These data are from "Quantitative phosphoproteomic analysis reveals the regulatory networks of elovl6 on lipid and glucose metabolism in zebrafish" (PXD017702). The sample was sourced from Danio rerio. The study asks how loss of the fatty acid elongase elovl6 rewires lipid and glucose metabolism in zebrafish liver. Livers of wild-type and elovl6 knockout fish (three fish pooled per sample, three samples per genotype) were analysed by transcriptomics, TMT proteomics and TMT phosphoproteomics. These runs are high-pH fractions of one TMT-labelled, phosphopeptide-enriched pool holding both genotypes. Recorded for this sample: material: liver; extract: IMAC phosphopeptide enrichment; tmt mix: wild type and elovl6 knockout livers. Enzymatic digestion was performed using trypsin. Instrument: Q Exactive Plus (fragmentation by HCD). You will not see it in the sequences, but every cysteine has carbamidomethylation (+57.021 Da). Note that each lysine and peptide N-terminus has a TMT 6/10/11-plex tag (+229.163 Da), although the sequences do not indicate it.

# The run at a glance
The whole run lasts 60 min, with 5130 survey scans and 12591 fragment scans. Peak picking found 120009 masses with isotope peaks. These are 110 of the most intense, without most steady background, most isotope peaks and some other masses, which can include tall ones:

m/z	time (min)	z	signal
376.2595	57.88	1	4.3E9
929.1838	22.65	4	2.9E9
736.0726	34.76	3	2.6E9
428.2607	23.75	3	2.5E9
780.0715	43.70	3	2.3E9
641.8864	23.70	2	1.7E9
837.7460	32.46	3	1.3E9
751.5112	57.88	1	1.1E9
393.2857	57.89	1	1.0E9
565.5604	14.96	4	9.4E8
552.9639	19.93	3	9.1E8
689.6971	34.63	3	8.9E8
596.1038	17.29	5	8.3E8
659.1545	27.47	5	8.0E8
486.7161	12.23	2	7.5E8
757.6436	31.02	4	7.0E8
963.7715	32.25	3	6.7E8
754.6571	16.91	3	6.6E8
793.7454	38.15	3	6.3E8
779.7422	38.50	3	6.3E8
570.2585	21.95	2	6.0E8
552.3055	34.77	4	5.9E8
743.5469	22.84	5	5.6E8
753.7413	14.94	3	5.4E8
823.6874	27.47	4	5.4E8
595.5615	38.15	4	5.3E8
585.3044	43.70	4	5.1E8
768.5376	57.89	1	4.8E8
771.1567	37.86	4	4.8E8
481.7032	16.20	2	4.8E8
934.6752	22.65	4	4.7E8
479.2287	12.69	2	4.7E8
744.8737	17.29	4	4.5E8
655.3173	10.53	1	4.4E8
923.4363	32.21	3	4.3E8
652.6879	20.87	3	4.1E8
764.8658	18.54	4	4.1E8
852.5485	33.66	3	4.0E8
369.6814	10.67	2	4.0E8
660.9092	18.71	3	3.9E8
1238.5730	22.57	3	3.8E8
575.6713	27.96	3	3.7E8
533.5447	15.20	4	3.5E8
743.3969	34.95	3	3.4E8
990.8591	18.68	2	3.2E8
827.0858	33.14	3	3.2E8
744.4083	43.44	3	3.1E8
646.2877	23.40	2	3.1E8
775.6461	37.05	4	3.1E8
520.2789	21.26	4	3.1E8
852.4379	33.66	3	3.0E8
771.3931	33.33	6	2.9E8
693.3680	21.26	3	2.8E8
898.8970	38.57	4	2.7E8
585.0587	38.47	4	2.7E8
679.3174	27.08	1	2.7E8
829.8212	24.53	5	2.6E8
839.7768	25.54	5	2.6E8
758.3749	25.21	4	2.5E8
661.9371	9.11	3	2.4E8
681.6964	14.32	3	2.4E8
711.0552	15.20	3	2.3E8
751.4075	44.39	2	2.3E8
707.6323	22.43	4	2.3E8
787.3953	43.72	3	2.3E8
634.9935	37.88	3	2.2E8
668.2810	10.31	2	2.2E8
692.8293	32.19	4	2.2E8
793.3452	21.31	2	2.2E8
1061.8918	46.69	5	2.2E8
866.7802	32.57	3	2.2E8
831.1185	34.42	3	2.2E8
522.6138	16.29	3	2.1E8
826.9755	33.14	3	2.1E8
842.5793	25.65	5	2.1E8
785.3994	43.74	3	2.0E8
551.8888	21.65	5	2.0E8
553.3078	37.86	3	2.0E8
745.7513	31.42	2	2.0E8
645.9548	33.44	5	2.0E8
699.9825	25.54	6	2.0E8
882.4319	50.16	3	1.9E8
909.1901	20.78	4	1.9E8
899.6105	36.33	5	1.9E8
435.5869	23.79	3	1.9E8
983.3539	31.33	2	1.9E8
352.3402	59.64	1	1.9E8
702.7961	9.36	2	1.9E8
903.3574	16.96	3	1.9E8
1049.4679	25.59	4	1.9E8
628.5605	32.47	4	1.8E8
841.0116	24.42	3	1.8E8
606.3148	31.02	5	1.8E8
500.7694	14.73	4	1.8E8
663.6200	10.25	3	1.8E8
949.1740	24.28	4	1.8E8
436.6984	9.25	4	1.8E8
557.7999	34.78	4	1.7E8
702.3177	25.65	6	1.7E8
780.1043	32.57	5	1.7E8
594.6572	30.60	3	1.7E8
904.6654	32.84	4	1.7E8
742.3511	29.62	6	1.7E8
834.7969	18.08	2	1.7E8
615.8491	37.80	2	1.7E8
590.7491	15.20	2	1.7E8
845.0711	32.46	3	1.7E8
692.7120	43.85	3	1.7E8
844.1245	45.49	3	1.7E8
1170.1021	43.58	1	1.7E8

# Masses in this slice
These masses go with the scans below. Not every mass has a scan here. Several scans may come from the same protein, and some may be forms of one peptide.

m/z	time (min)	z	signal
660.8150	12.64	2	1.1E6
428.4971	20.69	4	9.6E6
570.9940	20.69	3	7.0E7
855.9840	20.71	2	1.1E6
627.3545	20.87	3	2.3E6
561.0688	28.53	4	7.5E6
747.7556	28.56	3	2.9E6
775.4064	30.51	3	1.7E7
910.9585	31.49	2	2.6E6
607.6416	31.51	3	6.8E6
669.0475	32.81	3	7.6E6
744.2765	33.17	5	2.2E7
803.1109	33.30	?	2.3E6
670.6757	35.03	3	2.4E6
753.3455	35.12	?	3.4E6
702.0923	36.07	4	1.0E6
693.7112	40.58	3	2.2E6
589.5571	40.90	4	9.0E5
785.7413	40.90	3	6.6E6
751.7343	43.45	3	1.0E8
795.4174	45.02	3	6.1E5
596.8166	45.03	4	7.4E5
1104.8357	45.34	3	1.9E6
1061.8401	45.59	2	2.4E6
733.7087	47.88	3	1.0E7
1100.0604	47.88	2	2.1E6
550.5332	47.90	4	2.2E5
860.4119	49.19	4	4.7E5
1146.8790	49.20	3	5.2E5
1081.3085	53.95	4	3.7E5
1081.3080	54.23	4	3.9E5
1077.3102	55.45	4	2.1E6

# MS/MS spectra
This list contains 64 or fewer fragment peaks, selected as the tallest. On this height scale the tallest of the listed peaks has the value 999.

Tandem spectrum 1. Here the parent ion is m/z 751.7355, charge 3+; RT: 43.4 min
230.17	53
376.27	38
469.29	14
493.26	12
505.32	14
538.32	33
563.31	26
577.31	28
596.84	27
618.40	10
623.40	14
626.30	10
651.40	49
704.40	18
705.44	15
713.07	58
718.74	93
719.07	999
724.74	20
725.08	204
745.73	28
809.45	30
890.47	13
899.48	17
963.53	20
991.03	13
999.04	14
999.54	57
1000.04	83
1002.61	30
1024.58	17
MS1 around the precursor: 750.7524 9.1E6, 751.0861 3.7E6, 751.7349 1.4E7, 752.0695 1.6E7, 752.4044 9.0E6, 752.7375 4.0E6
Proposed sequence: S[Phospho]NRKEHEETVEK
Estimated probability: 50%
Peak annotations:
parent-H3PO4+++	719.07
cleaved tag	230.17
y1	376.27
b5++	577.31
parent-H2O+++	745.73
y6	963.53
b4	1024.58
y4	705.44
y2	505.32
b11-H3PO4++	890.47

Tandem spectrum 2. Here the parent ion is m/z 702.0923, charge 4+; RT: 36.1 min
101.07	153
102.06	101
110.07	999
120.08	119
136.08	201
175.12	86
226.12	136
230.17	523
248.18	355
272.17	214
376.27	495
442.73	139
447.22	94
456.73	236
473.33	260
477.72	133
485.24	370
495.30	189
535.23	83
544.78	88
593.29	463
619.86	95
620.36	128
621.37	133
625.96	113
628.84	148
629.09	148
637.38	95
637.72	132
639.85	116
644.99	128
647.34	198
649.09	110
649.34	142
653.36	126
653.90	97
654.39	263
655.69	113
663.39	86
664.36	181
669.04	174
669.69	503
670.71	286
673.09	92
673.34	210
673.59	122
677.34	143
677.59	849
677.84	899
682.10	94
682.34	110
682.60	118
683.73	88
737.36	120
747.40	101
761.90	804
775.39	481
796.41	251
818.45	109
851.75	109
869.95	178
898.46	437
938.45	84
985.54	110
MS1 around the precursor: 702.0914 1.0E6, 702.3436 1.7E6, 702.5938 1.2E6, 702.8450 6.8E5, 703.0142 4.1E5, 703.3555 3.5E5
Proposed sequence: GCLSQHGFS[Phospho]PFSSDRENTLK
Estimated probability: 99%
Peak annotations:
H immonium	110.07
parent-H3PO4++++ isotope	677.84
parent-H3PO4++++	677.59
y11++	761.90
cleaved tag	230.17
y1	376.27
b5	775.39
b9-H3PO4++	593.29
y14-H3PO4++	898.46
b7++	485.24
y12-H3PO4++	796.41
b6++	456.73
b4	647.34
y6++	495.30
y13-H3PO4++	869.95
Q immonium	101.07
F immonium	120.08
y9++	639.85
a5	747.40
E immonium	102.06
b2	447.22
y14-H2O++	938.45

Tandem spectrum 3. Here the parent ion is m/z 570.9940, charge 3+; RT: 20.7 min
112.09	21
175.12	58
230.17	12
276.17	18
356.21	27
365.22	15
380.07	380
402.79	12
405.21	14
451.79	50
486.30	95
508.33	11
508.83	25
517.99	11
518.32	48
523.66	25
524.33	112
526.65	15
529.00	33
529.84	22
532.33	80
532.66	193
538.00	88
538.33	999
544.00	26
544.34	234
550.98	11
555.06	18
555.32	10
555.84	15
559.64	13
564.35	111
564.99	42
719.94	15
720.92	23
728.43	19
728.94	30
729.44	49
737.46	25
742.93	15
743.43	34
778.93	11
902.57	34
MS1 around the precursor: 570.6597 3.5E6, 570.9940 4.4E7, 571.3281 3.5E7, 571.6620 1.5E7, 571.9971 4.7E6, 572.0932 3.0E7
Proposed sequence: KSLDRS[Phospho]PLTR
Estimated probability: 99%
Peak annotations:
parent-H3PO4+++	538.33
b6-H3PO4++	564.35
y4	486.30
y1	175.12
b4++	451.79
parent-H2O+++	564.99
b4	902.57
y6-H3PO4++	356.21
b5++	529.84
R-NH3 immonium	112.09
y2	276.17
b9-H3PO4++	719.94
y6++	405.21
cleaved tag	230.17
y5-H3PO4	555.32

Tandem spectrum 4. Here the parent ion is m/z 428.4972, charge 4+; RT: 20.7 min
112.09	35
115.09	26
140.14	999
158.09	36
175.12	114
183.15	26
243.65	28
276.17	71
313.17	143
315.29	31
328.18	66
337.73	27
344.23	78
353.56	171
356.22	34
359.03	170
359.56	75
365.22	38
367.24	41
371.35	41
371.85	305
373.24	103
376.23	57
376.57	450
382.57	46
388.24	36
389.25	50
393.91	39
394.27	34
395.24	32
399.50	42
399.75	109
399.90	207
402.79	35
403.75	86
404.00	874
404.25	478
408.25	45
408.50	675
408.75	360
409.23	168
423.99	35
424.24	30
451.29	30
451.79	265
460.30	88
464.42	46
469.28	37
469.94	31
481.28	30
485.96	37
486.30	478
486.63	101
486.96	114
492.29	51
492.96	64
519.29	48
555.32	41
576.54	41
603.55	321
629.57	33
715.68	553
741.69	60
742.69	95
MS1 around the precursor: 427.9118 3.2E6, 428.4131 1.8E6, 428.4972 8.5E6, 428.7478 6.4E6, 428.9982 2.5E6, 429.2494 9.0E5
Same neutral mass as scan 3, in a different charge state and at about the same time. Shared peaks include that scan's b4++, y1, y2 and y4.
Proposed sequence: KSLDRS[Phospho]PLTR
Estimated probability: 99%
Peak annotations:
parent-H3PO4++++	404.00
parent-H3PO4++++ isotope	404.25
y4	486.30
b4++	451.79
b5+++	353.56
b6+++	409.23
y1	175.12
y2	276.17
y3	389.25
y5-H3PO4	555.32
y4-NH3	469.28
y1-NH3	158.09
R-NH3 immonium	112.09
parent-H2O++++	423.99
b3++	394.27
y6-H3PO4++	356.22
parent-NH3++++	424.24
y4++	243.65
b2++	337.73

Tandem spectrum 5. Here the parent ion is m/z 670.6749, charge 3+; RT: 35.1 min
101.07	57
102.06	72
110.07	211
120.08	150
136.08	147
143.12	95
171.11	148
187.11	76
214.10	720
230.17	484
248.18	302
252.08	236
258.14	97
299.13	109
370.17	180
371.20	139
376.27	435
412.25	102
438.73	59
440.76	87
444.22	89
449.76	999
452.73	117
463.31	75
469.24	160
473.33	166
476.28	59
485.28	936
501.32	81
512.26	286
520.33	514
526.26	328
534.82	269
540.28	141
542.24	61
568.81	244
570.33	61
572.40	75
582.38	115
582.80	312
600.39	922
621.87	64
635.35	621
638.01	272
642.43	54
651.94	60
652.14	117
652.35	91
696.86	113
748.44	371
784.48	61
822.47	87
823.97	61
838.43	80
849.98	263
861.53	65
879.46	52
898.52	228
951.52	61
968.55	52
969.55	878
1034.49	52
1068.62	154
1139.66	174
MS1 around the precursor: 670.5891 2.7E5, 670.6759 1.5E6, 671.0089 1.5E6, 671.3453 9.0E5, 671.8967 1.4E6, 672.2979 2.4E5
Proposed sequence: unassigned

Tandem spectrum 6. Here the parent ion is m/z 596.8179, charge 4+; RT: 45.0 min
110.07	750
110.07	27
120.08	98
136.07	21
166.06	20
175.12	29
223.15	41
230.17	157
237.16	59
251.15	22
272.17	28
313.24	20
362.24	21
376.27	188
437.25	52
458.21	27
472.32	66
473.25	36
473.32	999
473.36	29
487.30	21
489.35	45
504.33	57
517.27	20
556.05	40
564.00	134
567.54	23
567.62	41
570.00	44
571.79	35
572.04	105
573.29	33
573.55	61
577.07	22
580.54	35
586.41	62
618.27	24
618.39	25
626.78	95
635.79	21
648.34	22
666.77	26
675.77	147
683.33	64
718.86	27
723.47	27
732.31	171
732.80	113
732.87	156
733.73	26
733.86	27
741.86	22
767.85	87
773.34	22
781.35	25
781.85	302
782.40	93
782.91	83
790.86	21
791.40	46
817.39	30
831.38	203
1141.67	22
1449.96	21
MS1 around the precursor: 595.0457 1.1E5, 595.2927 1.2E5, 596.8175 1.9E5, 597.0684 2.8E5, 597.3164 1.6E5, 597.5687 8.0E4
Proposed sequence: NEFRS[Phospho]YEDLVVHIPK
Estimated probability: 99%
Peak annotations:
y2	473.32
H immonium	110.07
b10++	781.85
b11++	831.38
y1	376.27
b9++	732.31
cleaved tag	230.17
b8++	675.77
F immonium	120.08
b8-H3PO4++	626.78
b11-H3PO4++	782.40
b9-H3PO4++	683.33
y3	586.41
y2++	237.16
HI-CO internal	223.15
b2	473.25
y4	723.47
b8-H2O++	666.77
HI internal	251.15
b10-NH3++	773.34
y4++	362.24
Y immonium	136.07

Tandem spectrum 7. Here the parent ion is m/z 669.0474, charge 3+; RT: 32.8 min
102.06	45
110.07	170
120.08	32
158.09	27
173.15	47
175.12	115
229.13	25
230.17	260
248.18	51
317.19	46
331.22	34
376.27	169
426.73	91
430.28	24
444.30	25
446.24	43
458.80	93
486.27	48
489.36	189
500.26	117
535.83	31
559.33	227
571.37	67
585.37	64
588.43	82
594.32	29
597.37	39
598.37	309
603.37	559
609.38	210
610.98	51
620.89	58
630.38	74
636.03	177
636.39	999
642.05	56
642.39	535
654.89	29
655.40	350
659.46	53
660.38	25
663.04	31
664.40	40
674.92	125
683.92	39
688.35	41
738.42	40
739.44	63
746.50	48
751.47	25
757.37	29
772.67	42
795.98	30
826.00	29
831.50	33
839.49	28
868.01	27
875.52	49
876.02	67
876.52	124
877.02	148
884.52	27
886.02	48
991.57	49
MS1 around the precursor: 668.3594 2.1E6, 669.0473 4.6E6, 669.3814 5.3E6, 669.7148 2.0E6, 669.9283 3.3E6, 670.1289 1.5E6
Proposed sequence: TLDKPGVAS[Phospho]PALAAR
Estimated probability: 99%
Peak annotations:
parent-H3PO4+++	636.39
b9-H3PO4++	655.40
y6	598.37
cleaved tag	230.17
b3	559.33
y12-H3PO4++	674.92
y1	175.12
b4++	458.80
b7++	585.37
b11-H3PO4++	739.44
b8++	620.89
y11-H3PO4	991.57
y3	317.19
y8-H3PO4	738.42
b1	331.22
b13-H3PO4++	831.50
b6++	535.83
parent-H2O+++	663.04
b12-H3PO4++	795.98
y1-NH3	158.09
y2-NH3	229.13
b2	444.30
y4	430.28

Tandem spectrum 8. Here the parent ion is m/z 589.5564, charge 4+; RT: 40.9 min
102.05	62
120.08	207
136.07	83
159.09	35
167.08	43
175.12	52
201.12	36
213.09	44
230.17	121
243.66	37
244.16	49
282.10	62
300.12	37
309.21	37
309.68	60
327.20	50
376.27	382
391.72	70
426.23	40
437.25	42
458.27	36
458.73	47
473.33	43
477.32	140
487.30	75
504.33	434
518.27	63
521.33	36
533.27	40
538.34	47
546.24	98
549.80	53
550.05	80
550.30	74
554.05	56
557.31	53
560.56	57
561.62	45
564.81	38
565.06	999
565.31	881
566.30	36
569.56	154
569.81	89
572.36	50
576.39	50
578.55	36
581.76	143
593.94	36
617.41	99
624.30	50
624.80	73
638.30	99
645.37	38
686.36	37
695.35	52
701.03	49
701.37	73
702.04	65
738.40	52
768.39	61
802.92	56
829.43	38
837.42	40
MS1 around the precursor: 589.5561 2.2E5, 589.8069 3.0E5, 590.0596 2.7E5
Proposed sequence: RTPS[Phospho]EADRWLEEVTK
Estimated probability: 85%
Not ruled out: RT[Phospho]PSEADRWLEEVTK 10%
Peak annotations, taking the likeliest candidate:
parent-H3PO4++++	565.06
parent-H3PO4++++ isotope	565.31
y1	376.27
y2	477.32
cleaved tag	230.17
b5-H3PO4++	391.72
E immonium	102.05
y11++	802.92
y10++	738.40
b4-H3PO4++	327.20
y3	576.39
y12-H3PO4++	837.42
y8++	645.37
b12+++	593.94
W immonium	159.09

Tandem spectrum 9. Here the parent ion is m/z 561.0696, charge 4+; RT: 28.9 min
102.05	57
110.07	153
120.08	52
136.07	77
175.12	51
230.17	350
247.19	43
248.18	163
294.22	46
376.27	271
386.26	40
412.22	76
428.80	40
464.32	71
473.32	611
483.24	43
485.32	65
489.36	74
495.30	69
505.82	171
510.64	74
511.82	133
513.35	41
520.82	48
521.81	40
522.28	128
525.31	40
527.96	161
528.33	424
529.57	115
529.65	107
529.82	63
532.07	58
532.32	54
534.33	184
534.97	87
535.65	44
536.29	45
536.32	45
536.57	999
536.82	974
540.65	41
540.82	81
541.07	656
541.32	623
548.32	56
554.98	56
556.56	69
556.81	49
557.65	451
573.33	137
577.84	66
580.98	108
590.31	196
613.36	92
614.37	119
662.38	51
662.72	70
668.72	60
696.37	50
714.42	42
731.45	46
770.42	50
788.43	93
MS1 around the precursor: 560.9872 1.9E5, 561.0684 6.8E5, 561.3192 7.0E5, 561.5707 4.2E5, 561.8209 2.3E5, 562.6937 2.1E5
Proposed sequence: ALAESSLPRPPPRS[Phospho]PK
Estimated probability: 90%
Peak annotations:
parent-H3PO4++++	536.57
parent-H3PO4++++ isotope	536.82
y2	473.32
cleaved tag	230.17
y1	376.27
b14+++	590.31
b4	614.37
b6	788.43
y7-H3PO4++	495.30
parent-H2O++++	556.56
b9++	577.84
b3	485.32
E immonium	102.05
b6-H2O	770.42
parent-NH3++++	556.81

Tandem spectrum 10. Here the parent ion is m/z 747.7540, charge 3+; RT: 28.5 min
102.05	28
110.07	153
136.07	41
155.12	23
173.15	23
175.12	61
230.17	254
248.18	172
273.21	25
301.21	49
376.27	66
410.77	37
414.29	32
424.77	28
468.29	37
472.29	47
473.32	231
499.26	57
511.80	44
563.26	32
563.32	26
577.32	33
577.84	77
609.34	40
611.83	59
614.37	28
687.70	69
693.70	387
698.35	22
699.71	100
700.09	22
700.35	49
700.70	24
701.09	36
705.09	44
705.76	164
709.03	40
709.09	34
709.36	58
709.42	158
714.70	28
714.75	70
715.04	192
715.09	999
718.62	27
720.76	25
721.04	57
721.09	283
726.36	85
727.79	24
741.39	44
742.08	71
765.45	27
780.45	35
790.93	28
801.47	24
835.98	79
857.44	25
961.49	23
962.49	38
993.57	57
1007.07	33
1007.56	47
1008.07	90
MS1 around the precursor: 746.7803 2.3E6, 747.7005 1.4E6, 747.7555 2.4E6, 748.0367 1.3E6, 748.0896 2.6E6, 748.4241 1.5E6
Same neutral mass as scan 9, in a different charge state and at about the same time. Recurring here: scan 9's b4, b9++, y1 and y2.
Proposed sequence: ALAESSLPRPPPRS[Phospho]PK
Estimated probability: 90%
Peak annotations:
parent-H3PO4+++	715.09
cleaved tag	230.17
y2	473.32
b14-H3PO4++	835.98
b9++	577.84
parent-NH3+++	742.08
y1	376.27
b1	301.21
b2	414.29
b4	614.37
E immonium	102.05
y12-H3PO4++	765.45
a1	273.21
b13++	801.47

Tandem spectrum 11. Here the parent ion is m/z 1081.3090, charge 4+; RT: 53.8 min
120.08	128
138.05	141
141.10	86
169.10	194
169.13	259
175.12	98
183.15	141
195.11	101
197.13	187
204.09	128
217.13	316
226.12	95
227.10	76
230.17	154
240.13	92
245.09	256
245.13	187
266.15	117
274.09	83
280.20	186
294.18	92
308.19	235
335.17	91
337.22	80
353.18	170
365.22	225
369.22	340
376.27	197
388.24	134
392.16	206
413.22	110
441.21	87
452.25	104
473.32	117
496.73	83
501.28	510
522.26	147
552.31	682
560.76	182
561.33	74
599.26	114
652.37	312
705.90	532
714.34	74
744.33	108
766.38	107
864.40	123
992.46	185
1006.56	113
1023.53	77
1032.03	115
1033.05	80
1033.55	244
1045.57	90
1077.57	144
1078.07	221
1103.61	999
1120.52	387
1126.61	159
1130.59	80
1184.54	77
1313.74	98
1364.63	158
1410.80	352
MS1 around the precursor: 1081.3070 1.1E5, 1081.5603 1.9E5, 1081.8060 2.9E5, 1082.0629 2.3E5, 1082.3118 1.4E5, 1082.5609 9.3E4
Proposed sequence: TST[Phospho]PPAQQPFPAPVPVPM[Oxidation]PPSAPFM[Oxidation]PPIPPSAVPSVPPR
Estimated probability: 50%
Not ruled out: TS[Phospho]TPPAQQPFPAPVPVPM[Oxidation]PPSAPFM[Oxidation]PPIPPSAVPSVPPR 40%
Peak annotations, taking the likeliest candidate:
y11	1103.61
y11++	552.31
y14++	705.90
b3-H3PO4	501.28
b8	1120.52
y14	1410.80
y3	369.22
PF-CO internal	217.13
y6	652.37
PV-CO internal	169.13
PM[Oxidation] internal	245.09
PPI internal	308.19
PAPV internal	365.22
y21++ isotope	1078.07
PFM[Oxidation] internal	392.16
PA internal	169.10
PF internal	245.13
PV internal	197.13
b7	992.46
PPSA internal	353.18
b10	1364.63
cleaved tag	230.17
PPAQQ internal	522.26
y21++	1077.57
F immonium	120.08
b6	864.40
PPA internal	266.15
b3	599.26
y10	1006.56
PFPA internal	413.22
PPSAV internal	452.25
PP internal	195.11
y13	1313.74
y1	175.12
QP internal	226.12
PVP internal	294.18
y21-CH4SO++	1045.57
PVPM[Oxidation] internal	441.21
PA-CO internal	141.10
PAPVPV internal	561.33

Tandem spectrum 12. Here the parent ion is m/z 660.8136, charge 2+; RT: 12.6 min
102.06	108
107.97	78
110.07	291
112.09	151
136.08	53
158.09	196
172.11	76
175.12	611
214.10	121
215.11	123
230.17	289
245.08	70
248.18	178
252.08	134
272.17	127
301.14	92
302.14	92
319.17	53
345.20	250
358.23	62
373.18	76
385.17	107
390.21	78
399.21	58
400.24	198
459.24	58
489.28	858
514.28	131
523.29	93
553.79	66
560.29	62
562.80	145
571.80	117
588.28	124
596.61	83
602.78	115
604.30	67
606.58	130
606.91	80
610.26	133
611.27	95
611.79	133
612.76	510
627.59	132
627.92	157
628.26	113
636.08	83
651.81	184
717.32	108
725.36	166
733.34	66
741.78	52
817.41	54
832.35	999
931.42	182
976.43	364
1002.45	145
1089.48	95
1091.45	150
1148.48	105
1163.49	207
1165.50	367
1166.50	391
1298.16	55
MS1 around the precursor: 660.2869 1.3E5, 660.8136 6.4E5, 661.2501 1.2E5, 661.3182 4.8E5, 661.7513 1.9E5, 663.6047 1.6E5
Proposed sequence: DGGEEDVASGR
Estimated probability: 99%
Peak annotations:
b6	832.35
y5	489.28
y1	175.12
y10	976.43
cleaved tag	230.17
b1	345.20
y1-NH3	158.09
parent-H2O++	651.81
b7	931.42
R-NH3 immonium	112.09
b8	1002.45
b4	588.28
y2-NH3	215.11
E immonium	102.06
b5	717.32
b9	1089.48
y3-NH3	302.14
y4	390.21
y4-NH3	373.18
ED internal	245.08
y6	604.30
y7	733.34
a4	560.29
b3	459.24
y3	319.17

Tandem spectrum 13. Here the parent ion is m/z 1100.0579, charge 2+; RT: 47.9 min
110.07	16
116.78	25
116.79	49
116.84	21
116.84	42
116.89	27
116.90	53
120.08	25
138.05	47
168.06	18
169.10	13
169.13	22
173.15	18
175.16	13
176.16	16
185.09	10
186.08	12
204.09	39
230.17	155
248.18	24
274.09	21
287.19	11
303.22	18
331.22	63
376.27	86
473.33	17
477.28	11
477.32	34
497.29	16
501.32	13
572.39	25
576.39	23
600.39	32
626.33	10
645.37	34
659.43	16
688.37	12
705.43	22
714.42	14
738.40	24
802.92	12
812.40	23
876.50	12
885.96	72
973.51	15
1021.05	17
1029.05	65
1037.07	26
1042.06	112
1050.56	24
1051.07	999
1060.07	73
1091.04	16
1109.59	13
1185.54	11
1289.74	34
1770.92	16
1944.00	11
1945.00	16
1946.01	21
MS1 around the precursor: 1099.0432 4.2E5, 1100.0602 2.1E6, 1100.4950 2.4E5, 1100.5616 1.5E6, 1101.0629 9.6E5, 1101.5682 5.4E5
Relative to scan 8, this peptide measures about 156.10 Da lighter. Shared peaks include scan 8's y1, y2, y3, y8++, y10++ and y11++.
Proposed sequence: TPS[Phospho]EADRWLEEVTK
Estimated probability: 99%
Peak annotations:
parent-H3PO4++	1051.07
cleaved tag	230.17
y1	376.27
y13-H3PO4++	885.96
b1	331.22
y8	1289.74
y8++	645.37
y2	477.32
y10++	738.40
y3	576.39
b6-H3PO4	812.40
y4	705.43
a1	303.22
y13-H3PO4	1770.92
b3-H3PO4	497.29
parent-H2O++	1091.04
y11++	802.92
b4-H3PO4	626.33

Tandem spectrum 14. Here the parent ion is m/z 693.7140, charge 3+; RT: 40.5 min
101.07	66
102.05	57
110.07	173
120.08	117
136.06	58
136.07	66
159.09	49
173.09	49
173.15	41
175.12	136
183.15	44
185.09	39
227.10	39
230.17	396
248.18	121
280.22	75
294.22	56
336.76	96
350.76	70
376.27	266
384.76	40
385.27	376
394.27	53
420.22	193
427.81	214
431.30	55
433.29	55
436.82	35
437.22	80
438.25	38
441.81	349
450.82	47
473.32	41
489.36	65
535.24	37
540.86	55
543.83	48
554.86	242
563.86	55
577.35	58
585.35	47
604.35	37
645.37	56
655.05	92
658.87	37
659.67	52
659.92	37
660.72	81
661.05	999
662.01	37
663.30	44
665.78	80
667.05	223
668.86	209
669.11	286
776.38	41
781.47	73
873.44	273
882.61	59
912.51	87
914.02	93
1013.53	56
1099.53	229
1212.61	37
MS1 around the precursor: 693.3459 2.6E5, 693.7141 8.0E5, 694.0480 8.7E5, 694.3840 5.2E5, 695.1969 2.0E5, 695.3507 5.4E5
Proposed sequence: KIS[Phospho]LPEPLQDSSAR
Estimated probability: 99%
Peak annotations:
parent-H3PO4+++	661.05
cleaved tag	230.17
b3-H3PO4++	385.27
b4-H3PO4++	441.81
y8	873.44
b6-H3PO4++	554.86
y10	1099.53
y4	420.22
y1	175.12
y8++	437.22
b10-H3PO4++	781.47
b2++	350.76
Q immonium	101.07
b4-H3PO4	882.61
E immonium	102.05
b1++	294.22
y6	663.30
y7	776.38
PE internal	227.10
y5	535.24
y11	1212.61
b8-H3PO4++	659.92

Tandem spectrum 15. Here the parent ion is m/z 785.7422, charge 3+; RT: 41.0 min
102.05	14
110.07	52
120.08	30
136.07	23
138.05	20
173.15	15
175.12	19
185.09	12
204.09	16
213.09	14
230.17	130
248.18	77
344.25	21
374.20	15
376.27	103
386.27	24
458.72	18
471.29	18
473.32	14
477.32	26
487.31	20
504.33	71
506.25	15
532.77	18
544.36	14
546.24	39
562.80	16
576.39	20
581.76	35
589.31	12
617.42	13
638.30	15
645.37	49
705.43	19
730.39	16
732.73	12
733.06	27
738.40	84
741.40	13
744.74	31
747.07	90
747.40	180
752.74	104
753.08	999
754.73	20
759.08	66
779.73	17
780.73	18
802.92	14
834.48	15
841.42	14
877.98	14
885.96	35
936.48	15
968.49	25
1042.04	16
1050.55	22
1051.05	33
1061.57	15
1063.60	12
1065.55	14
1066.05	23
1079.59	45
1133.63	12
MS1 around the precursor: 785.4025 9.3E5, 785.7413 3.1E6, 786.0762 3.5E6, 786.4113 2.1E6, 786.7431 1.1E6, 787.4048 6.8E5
Same neutral mass as scan 8, in a different charge state and at about the same time. The peaks in common include scan 8's y1, y2, y3, y8++, y10++ and y11++.
Proposed sequence: RTPS[Phospho]EADRWLEEVTK
Estimated probability: 90%
Not ruled out: RT[Phospho]PSEADRWLEEVTK 10%
Peak annotations, taking the likeliest candidate:
parent-H3PO4+++	753.08
cleaved tag	230.17
y1	376.27
y10++	738.40
y8++	645.37
y13-H3PO4++	885.96
y2	477.32
b7-H3PO4	968.49
b1	386.27
y3	576.39
y4	705.43
parent-H2O+++	779.73
b8-H3PO4++	562.80
y14-H3PO4++	936.48
y5	834.48
E immonium	102.05
b12-H3PO4++	841.42
y11++	802.92
y7	1133.63

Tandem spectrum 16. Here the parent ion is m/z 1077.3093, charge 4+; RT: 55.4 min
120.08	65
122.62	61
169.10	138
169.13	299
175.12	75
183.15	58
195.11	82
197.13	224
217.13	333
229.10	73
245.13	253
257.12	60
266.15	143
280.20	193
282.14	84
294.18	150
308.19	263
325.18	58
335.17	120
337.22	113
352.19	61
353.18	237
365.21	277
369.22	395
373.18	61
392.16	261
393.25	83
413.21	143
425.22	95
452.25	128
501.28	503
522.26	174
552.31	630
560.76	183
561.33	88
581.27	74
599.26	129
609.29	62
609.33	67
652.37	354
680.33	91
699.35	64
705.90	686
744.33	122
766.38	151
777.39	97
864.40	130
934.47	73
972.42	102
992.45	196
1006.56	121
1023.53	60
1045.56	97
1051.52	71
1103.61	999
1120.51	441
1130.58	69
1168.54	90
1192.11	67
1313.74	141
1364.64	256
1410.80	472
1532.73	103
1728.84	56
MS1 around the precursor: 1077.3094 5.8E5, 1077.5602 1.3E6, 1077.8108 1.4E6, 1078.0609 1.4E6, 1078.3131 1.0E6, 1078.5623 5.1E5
Proposed sequence: TST[Phospho]PPAQQPFPAPVPVPMPPSAPFM[Oxidation]PPIPPSAVPSVPPR
Estimated probability: 30%
Not ruled out: TS[Phospho]TPPAQQPFPAPVPVPMPPSAPFM[Oxidation]PPIPPSAVPSVPPR 30%; TST[Phospho]PPAQQPFPAPVPVPM[Oxidation]PPSAPFMPPIPPSAVPSVPPR 25%
Peak annotations, taking the likeliest candidate:
y11	1103.61
y14++	705.90
y11++	552.31
b3-H3PO4	501.28
y14	1410.80
b8	1120.51
y3	369.22
y6	652.37
PF-CO internal	217.13
PV-CO internal	169.13
PAPV internal	365.21
PPI internal	308.19
PFM[Oxidation] internal	392.16
b10	1364.64
PF internal	245.13
PPSA internal	353.18
PV internal	197.13
b7	992.45
PPAQQ internal	522.26
PVP internal	294.18
PFPA internal	413.21
PPA internal	266.15
y13	1313.74
PA internal	169.10
b6	864.40
b3	599.26
PPSAV internal	452.25
y10	1006.56
b12	1532.73
PVPM internal	425.22
PAPVPV internal	561.33
PPS internal	282.14
PVPV internal	393.25
PP internal	195.11
y1	175.12
PMPPSA internal	581.27
PM internal	229.10
PFPAPV internal	609.33
F immonium	120.08
PFM[Oxidation]PPI internal	699.35
QPF internal	373.18
y3-NH3	352.19
QQ internal	257.12
b14	1728.84

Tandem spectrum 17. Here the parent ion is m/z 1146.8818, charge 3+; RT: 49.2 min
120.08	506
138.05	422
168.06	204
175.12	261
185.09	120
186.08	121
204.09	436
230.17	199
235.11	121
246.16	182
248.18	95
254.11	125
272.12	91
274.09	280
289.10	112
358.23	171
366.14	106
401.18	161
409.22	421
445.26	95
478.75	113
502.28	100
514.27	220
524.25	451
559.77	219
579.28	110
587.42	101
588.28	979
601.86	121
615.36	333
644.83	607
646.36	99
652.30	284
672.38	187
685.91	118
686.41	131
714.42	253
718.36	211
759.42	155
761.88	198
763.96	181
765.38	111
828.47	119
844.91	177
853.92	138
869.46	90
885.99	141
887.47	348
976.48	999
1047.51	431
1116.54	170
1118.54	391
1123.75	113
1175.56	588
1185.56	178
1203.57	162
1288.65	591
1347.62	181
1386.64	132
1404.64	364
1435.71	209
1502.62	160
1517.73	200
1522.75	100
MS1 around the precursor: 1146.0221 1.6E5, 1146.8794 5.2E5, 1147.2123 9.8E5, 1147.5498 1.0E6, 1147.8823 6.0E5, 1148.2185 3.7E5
Proposed sequence: QSGLGSQCAGLFSTTVLGGSSS[Phospho]APNLQDYAR
Estimated probability: 90%
Not ruled out: QSGLGSQCAGLFSTTVLGGSS[Phospho]SAPNLQDYAR 5%
Peak annotations, taking the likeliest candidate:
y8	976.48
b11	1288.65
b10	1175.56
F immonium	120.08
y4	524.25
b8	1047.51
y3	409.22
b9	1118.54
y14-H3PO4	1404.64
b7	887.47
b4	615.36
y5	652.30
y1	175.12
b12	1435.71
y15-H3PO4	1517.73
cleaved tag	230.17
b5	672.38
y2	246.16
y13-H3PO4	1347.62
b1	358.23
y10-H3PO4	1116.54
y11-H3PO4	1203.57
y14	1502.62
b6	759.42
y4-NH3++	254.11
FS internal	235.11
QC internal	289.10
y6	765.38
b13	1522.75
b3	502.28
b2	445.26
b7-H2O	869.46

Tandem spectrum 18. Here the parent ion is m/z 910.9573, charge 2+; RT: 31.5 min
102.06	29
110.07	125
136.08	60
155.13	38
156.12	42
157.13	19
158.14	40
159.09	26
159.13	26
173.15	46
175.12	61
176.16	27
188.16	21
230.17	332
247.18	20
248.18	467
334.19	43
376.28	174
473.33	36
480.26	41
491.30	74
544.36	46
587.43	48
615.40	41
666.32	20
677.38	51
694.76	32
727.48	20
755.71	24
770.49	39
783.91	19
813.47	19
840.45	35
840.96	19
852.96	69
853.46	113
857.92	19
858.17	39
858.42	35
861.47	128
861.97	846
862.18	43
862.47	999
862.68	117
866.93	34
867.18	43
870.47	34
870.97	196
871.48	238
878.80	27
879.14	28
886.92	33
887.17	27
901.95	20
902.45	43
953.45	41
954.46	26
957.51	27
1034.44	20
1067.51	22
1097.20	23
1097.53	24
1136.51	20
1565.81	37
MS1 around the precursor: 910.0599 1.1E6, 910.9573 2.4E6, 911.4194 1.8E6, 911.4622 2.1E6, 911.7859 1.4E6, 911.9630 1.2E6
Proposed sequence: KNS[Phospho]WTGEFSAR
Estimated probability: 98%
Peak annotations:
parent-H3PO4++ isotope	862.47
parent-H3PO4++	861.97
cleaved tag	230.17
y1	175.12
b1	587.43
parent-H2O++ isotope	902.45
y4	480.26
y8	953.45
b3-H3PO4	770.49
E immonium	102.06
W immonium	159.09
y6	666.32
parent-H2O++	901.95
y10-H3PO4	1136.51

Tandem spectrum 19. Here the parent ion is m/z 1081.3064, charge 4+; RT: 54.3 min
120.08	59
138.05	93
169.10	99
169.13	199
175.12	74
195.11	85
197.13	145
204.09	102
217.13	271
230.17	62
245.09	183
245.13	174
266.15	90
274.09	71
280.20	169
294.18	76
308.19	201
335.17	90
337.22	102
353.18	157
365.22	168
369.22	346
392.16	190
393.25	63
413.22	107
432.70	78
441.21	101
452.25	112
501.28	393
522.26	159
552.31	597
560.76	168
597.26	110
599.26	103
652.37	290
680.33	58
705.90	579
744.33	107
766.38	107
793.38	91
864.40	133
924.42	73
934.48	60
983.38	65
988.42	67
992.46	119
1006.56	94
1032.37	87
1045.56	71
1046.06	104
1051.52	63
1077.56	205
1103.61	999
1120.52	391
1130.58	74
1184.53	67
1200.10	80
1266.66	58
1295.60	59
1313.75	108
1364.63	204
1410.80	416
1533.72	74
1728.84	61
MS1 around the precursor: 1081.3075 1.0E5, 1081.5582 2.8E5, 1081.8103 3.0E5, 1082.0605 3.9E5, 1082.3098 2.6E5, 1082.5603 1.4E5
Proposed sequence: TST[Phospho]PPAQQPFPAPVPVPM[Oxidation]PPSAPFM[Oxidation]PPIPPSAVPSVPPR
Estimated probability: 50%
Not ruled out: TS[Phospho]TPPAQQPFPAPVPVPM[Oxidation]PPSAPFM[Oxidation]PPIPPSAVPSVPPR 40%
Peak annotations, taking the likeliest candidate:
y11	1103.61
y11++	552.31
y14++	705.90
y14	1410.80
b3-H3PO4	501.28
b8	1120.52
y3	369.22
y6	652.37
PF-CO internal	217.13
y21++	1077.56
b10	1364.63
PPI internal	308.19
PV-CO internal	169.13
PFM[Oxidation] internal	392.16
PM[Oxidation] internal	245.09
PF internal	245.13
PAPV internal	365.22
PPAQQ internal	522.26
PPSA internal	353.18
PV internal	197.13
b6	864.40
b7	992.46
PPSAV internal	452.25
PM[Oxidation]PPSA internal	597.26
y13	1313.75
PFPA internal	413.22
b3	599.26
PVPM[Oxidation] internal	441.21
PA internal	169.10
y10	1006.56
PPA internal	266.15
PP internal	195.11
PVP internal	294.18
y1	175.12
PVPV internal	393.25
cleaved tag	230.17
b14	1728.84
F immonium	120.08
b10-H3PO4	1266.66

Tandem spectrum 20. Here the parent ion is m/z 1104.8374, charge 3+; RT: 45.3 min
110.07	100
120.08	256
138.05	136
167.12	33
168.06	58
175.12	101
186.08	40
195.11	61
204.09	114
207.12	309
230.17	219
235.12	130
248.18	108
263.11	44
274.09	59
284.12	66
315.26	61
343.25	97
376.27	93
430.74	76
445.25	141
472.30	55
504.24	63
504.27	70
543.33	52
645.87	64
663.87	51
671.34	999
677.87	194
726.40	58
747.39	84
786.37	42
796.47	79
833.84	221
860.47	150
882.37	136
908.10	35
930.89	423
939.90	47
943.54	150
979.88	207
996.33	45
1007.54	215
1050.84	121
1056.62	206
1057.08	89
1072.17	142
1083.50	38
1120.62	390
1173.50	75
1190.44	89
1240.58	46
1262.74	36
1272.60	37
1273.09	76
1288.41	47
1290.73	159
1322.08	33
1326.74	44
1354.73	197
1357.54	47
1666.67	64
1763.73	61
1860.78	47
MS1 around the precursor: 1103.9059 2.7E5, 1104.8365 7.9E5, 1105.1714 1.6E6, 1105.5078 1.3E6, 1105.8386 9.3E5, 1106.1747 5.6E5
Proposed sequence: IEAM[Oxidation]GLFLPHPPPPDS[Phospho]DEEEDPEGAAAR
Estimated probability: 99%
Peak annotations:
y7	671.34
y18-H3PO4++	930.89
b8	1120.62
PH-CO internal	207.12
F immonium	120.08
y16-H3PO4++	833.84
cleaved tag	230.17
b7	1007.54
y18++	979.88
b8-CH4SO	1056.62
b10	1354.73
b10++	677.87
b10-CH4SO	1290.73
b6	860.47
b7-CH4SO	943.54
parent-H3PO4+++	1072.17
y5	445.25
y17-H3PO4++	882.37
PH internal	235.12
y1	175.12
H immonium	110.07
b1	343.25
b5	747.39
b6-CH4SO	796.47
b21-H3PO4++ isotope	1273.09
y11	1173.50
PEG internal	284.12
y16-H3PO4	1666.67
PPPPD internal	504.24
y17-H3PO4	1763.73
a1	315.26
PP internal	195.11
b11++	726.40
b2	472.30
b3	543.33
y18-H3PO4	1860.78
y13-H3PO4	1357.54
a10	1326.74
y8	786.37
parent-CH4SO+++	1083.50
b21-H3PO4++	1272.60
PP-CO internal	167.12

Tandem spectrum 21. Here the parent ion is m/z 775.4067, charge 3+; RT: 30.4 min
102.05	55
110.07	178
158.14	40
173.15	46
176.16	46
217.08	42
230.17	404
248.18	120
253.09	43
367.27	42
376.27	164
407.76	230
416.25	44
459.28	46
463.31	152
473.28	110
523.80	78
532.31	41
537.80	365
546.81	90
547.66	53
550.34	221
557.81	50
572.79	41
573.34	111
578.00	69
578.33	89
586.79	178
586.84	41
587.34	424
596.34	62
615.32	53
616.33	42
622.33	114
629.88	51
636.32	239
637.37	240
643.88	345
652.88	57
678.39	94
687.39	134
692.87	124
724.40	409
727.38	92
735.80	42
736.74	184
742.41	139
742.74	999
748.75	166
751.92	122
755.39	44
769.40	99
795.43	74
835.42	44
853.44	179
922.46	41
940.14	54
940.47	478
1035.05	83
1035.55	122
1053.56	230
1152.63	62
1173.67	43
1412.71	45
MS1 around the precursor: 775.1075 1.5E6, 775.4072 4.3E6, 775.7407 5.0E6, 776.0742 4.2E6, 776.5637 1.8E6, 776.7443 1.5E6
Proposed sequence: KTGS[Phospho]MEVLSESSSSK
Estimated probability: 90%
Not ruled out: KT[Phospho]GSMEVLSESSSSK 5%
Peak annotations, taking the likeliest candidate:
parent-H3PO4+++	742.74
y7	940.47
b7-H3PO4++	587.34
y5	724.40
cleaved tag	230.17
b6-H3PO4++	537.80
b8-H3PO4++	643.88
y4	637.37
b7++	636.32
y8	1053.56
b4-H3PO4++	407.76
y3	550.34
y6	853.44
b6++	586.79
y1	376.27
y2	463.31
b9-H3PO4++	687.39
b8++	692.87
b10-H3PO4++	751.92
y8-H2O	1035.55
b5-H3PO4++	473.28
parent-H2O+++	769.40
b9-H2O++	727.38
b11-H3PO4++	795.43
y9	1152.63
E immonium	102.05
y11	1412.71
b7-H3PO4	1173.67
SE internal	217.08
y7-H2O	922.46

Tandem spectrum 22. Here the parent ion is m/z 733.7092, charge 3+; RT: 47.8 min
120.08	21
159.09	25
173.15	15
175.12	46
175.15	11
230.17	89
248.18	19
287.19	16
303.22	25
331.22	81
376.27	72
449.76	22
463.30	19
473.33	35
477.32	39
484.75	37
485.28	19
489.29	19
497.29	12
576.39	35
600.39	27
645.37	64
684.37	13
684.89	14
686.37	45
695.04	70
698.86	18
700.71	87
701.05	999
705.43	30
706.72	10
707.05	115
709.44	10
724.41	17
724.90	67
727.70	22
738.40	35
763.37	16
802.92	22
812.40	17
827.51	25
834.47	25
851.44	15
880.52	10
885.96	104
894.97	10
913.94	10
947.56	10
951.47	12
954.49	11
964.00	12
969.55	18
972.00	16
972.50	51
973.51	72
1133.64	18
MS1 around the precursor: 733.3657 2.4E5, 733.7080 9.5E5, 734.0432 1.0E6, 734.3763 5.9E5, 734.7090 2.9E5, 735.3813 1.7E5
Same neutral mass as scan 13, in a different charge state and at about the same time. The peaks in common include scan 13's b1, y1, y2, y3, y4, y8++, y10++ and y11++.
Proposed sequence: TPS[Phospho]EADRWLEEVTK
Estimated probability: 95%
Peak annotations:
parent-H3PO4+++	701.05
y13-H3PO4++	885.96
cleaved tag	230.17
b1	331.22
y1	376.27
y8++	645.37
y2	477.32
b7-H3PO4++	484.75
y10++	738.40
y3	576.39
y4	705.43
y5	834.47
W immonium	159.09
a1	303.22
parent-H2O+++	727.70
y11++	802.92
y7	1133.64
b10-H3PO4++	698.86
b6-H3PO4	812.40
b11-H3PO4++	763.37
b3-H3PO4	497.29
y6	947.56

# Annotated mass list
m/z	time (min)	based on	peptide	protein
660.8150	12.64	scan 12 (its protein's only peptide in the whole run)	DGGEEDVASGR	bop1 (rests on one peptide)
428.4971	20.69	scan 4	KSLDRS[Phospho]PLTR	Kinesin-like protein KIF21A isoform X1 (A0AC58JCF5)
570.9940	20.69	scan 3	KSLDRS[Phospho]PLTR	Kinesin-like protein KIF21A isoform X1 (A0AC58JCF5)
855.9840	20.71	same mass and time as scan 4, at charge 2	KSLDRS[Phospho]PLTR	Kinesin-like protein KIF21A isoform X1 (A0AC58JCF5)
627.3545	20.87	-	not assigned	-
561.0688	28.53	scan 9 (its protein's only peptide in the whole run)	ALAESSLPRPPPRS[Phospho]PK	stau2 (rests on one peptide)
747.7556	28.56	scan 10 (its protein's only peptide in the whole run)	ALAESSLPRPPPRS[Phospho]PK	stau2 (rests on one peptide)
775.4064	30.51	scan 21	KTGS[Phospho]MEVLSESSSSK (site uncertain)	ppip5k1a
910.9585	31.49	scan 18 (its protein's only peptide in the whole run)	KNS[Phospho]WTGEFSAR	babam2 (rests on one peptide)
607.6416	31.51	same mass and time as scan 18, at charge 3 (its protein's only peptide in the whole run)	KNS[Phospho]WTGEFSAR	babam2 (rests on one peptide)
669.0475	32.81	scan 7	TLDKPGVAS[Phospho]PALAAR	Kinesin-like protein KIF21A isoform X1 (A0AC58JCF5)
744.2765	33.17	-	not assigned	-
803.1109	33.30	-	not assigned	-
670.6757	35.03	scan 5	not assigned	-
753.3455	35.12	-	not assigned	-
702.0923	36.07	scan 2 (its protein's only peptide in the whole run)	GCLSQHGFS[Phospho]PFSSDRENTLK	tcp11l1 (rests on one peptide)
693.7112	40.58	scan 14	KIS[Phospho]LPEPLQDSSAR	Kinesin-like protein KIF21A isoform X1 (A0AC58JCF5)
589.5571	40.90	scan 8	RTPS[Phospho]EADRWLEEVTK (site uncertain)	numb
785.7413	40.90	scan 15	RTPS[Phospho]EADRWLEEVTK (site uncertain)	numb
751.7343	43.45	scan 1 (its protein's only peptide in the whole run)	S[Phospho]NRKEHEETVEK (uncertain)	numa1, if the peptide is right (rests on one peptide)
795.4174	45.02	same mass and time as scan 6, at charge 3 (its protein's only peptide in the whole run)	NEFRS[Phospho]YEDLVVHIPK	stard13b (rests on one peptide)
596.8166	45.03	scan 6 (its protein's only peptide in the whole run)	NEFRS[Phospho]YEDLVVHIPK	stard13b (rests on one peptide)
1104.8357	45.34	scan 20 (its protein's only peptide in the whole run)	IEAM[Oxidation]GLFLPHPPPPDS[Phospho]DEEEDPEGAAAR	mea1 (rests on one peptide)
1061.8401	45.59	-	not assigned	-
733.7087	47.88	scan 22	TPS[Phospho]EADRWLEEVTK	numb
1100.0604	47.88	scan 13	TPS[Phospho]EADRWLEEVTK	numb
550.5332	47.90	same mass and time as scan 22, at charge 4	TPS[Phospho]EADRWLEEVTK	numb
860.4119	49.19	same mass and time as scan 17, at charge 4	QSGLGSQCAGLFSTTVLGGSSS[Phospho]APNLQDYAR (site uncertain)	ppip5k1a
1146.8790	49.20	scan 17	QSGLGSQCAGLFSTTVLGGSSS[Phospho]APNLQDYAR (site uncertain)	ppip5k1a
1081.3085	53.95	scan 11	TST[Phospho]PPAQQPFPAPVPVPM[Oxidation]PPSAPFM[Oxidation]PPIPPSAVPSVPPR (site uncertain)	numb
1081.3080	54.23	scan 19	TST[Phospho]PPAQQPFPAPVPVPM[Oxidation]PPSAPFM[Oxidation]PPIPPSAVPSVPPR (site uncertain)	numb
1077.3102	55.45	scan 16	TST[Phospho]PPAQQPFPAPVPVPMPPSAPFM[Oxidation]PPIPPSAVPSVPPR (site uncertain)	numb

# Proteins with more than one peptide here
- Scans 3, 4, 7 and 14: 3 peptides of Kinesin-like protein KIF21A isoform X1 (si:cabz01066312.1, A0AC58JCF5). These scans cover residues 835-848, 1186-1195 and 1211-1225 of its 1552 residues.
- Scans 8, 11, 13, 15, 16, 19 and 22: 3 peptides of Numb (numb, Q1XD15). These scans cover residues 449-463 and 476-514 of its 680 residues.
- Scans 17 and 21: 2 peptides of Inositol hexakisphosphate and diphosphoinositol-pentakisphosphate kinase (ppip5k1a, A0AB32TTL5). These scans cover residues 971-985 and 1004-1034 of its 1405 residues.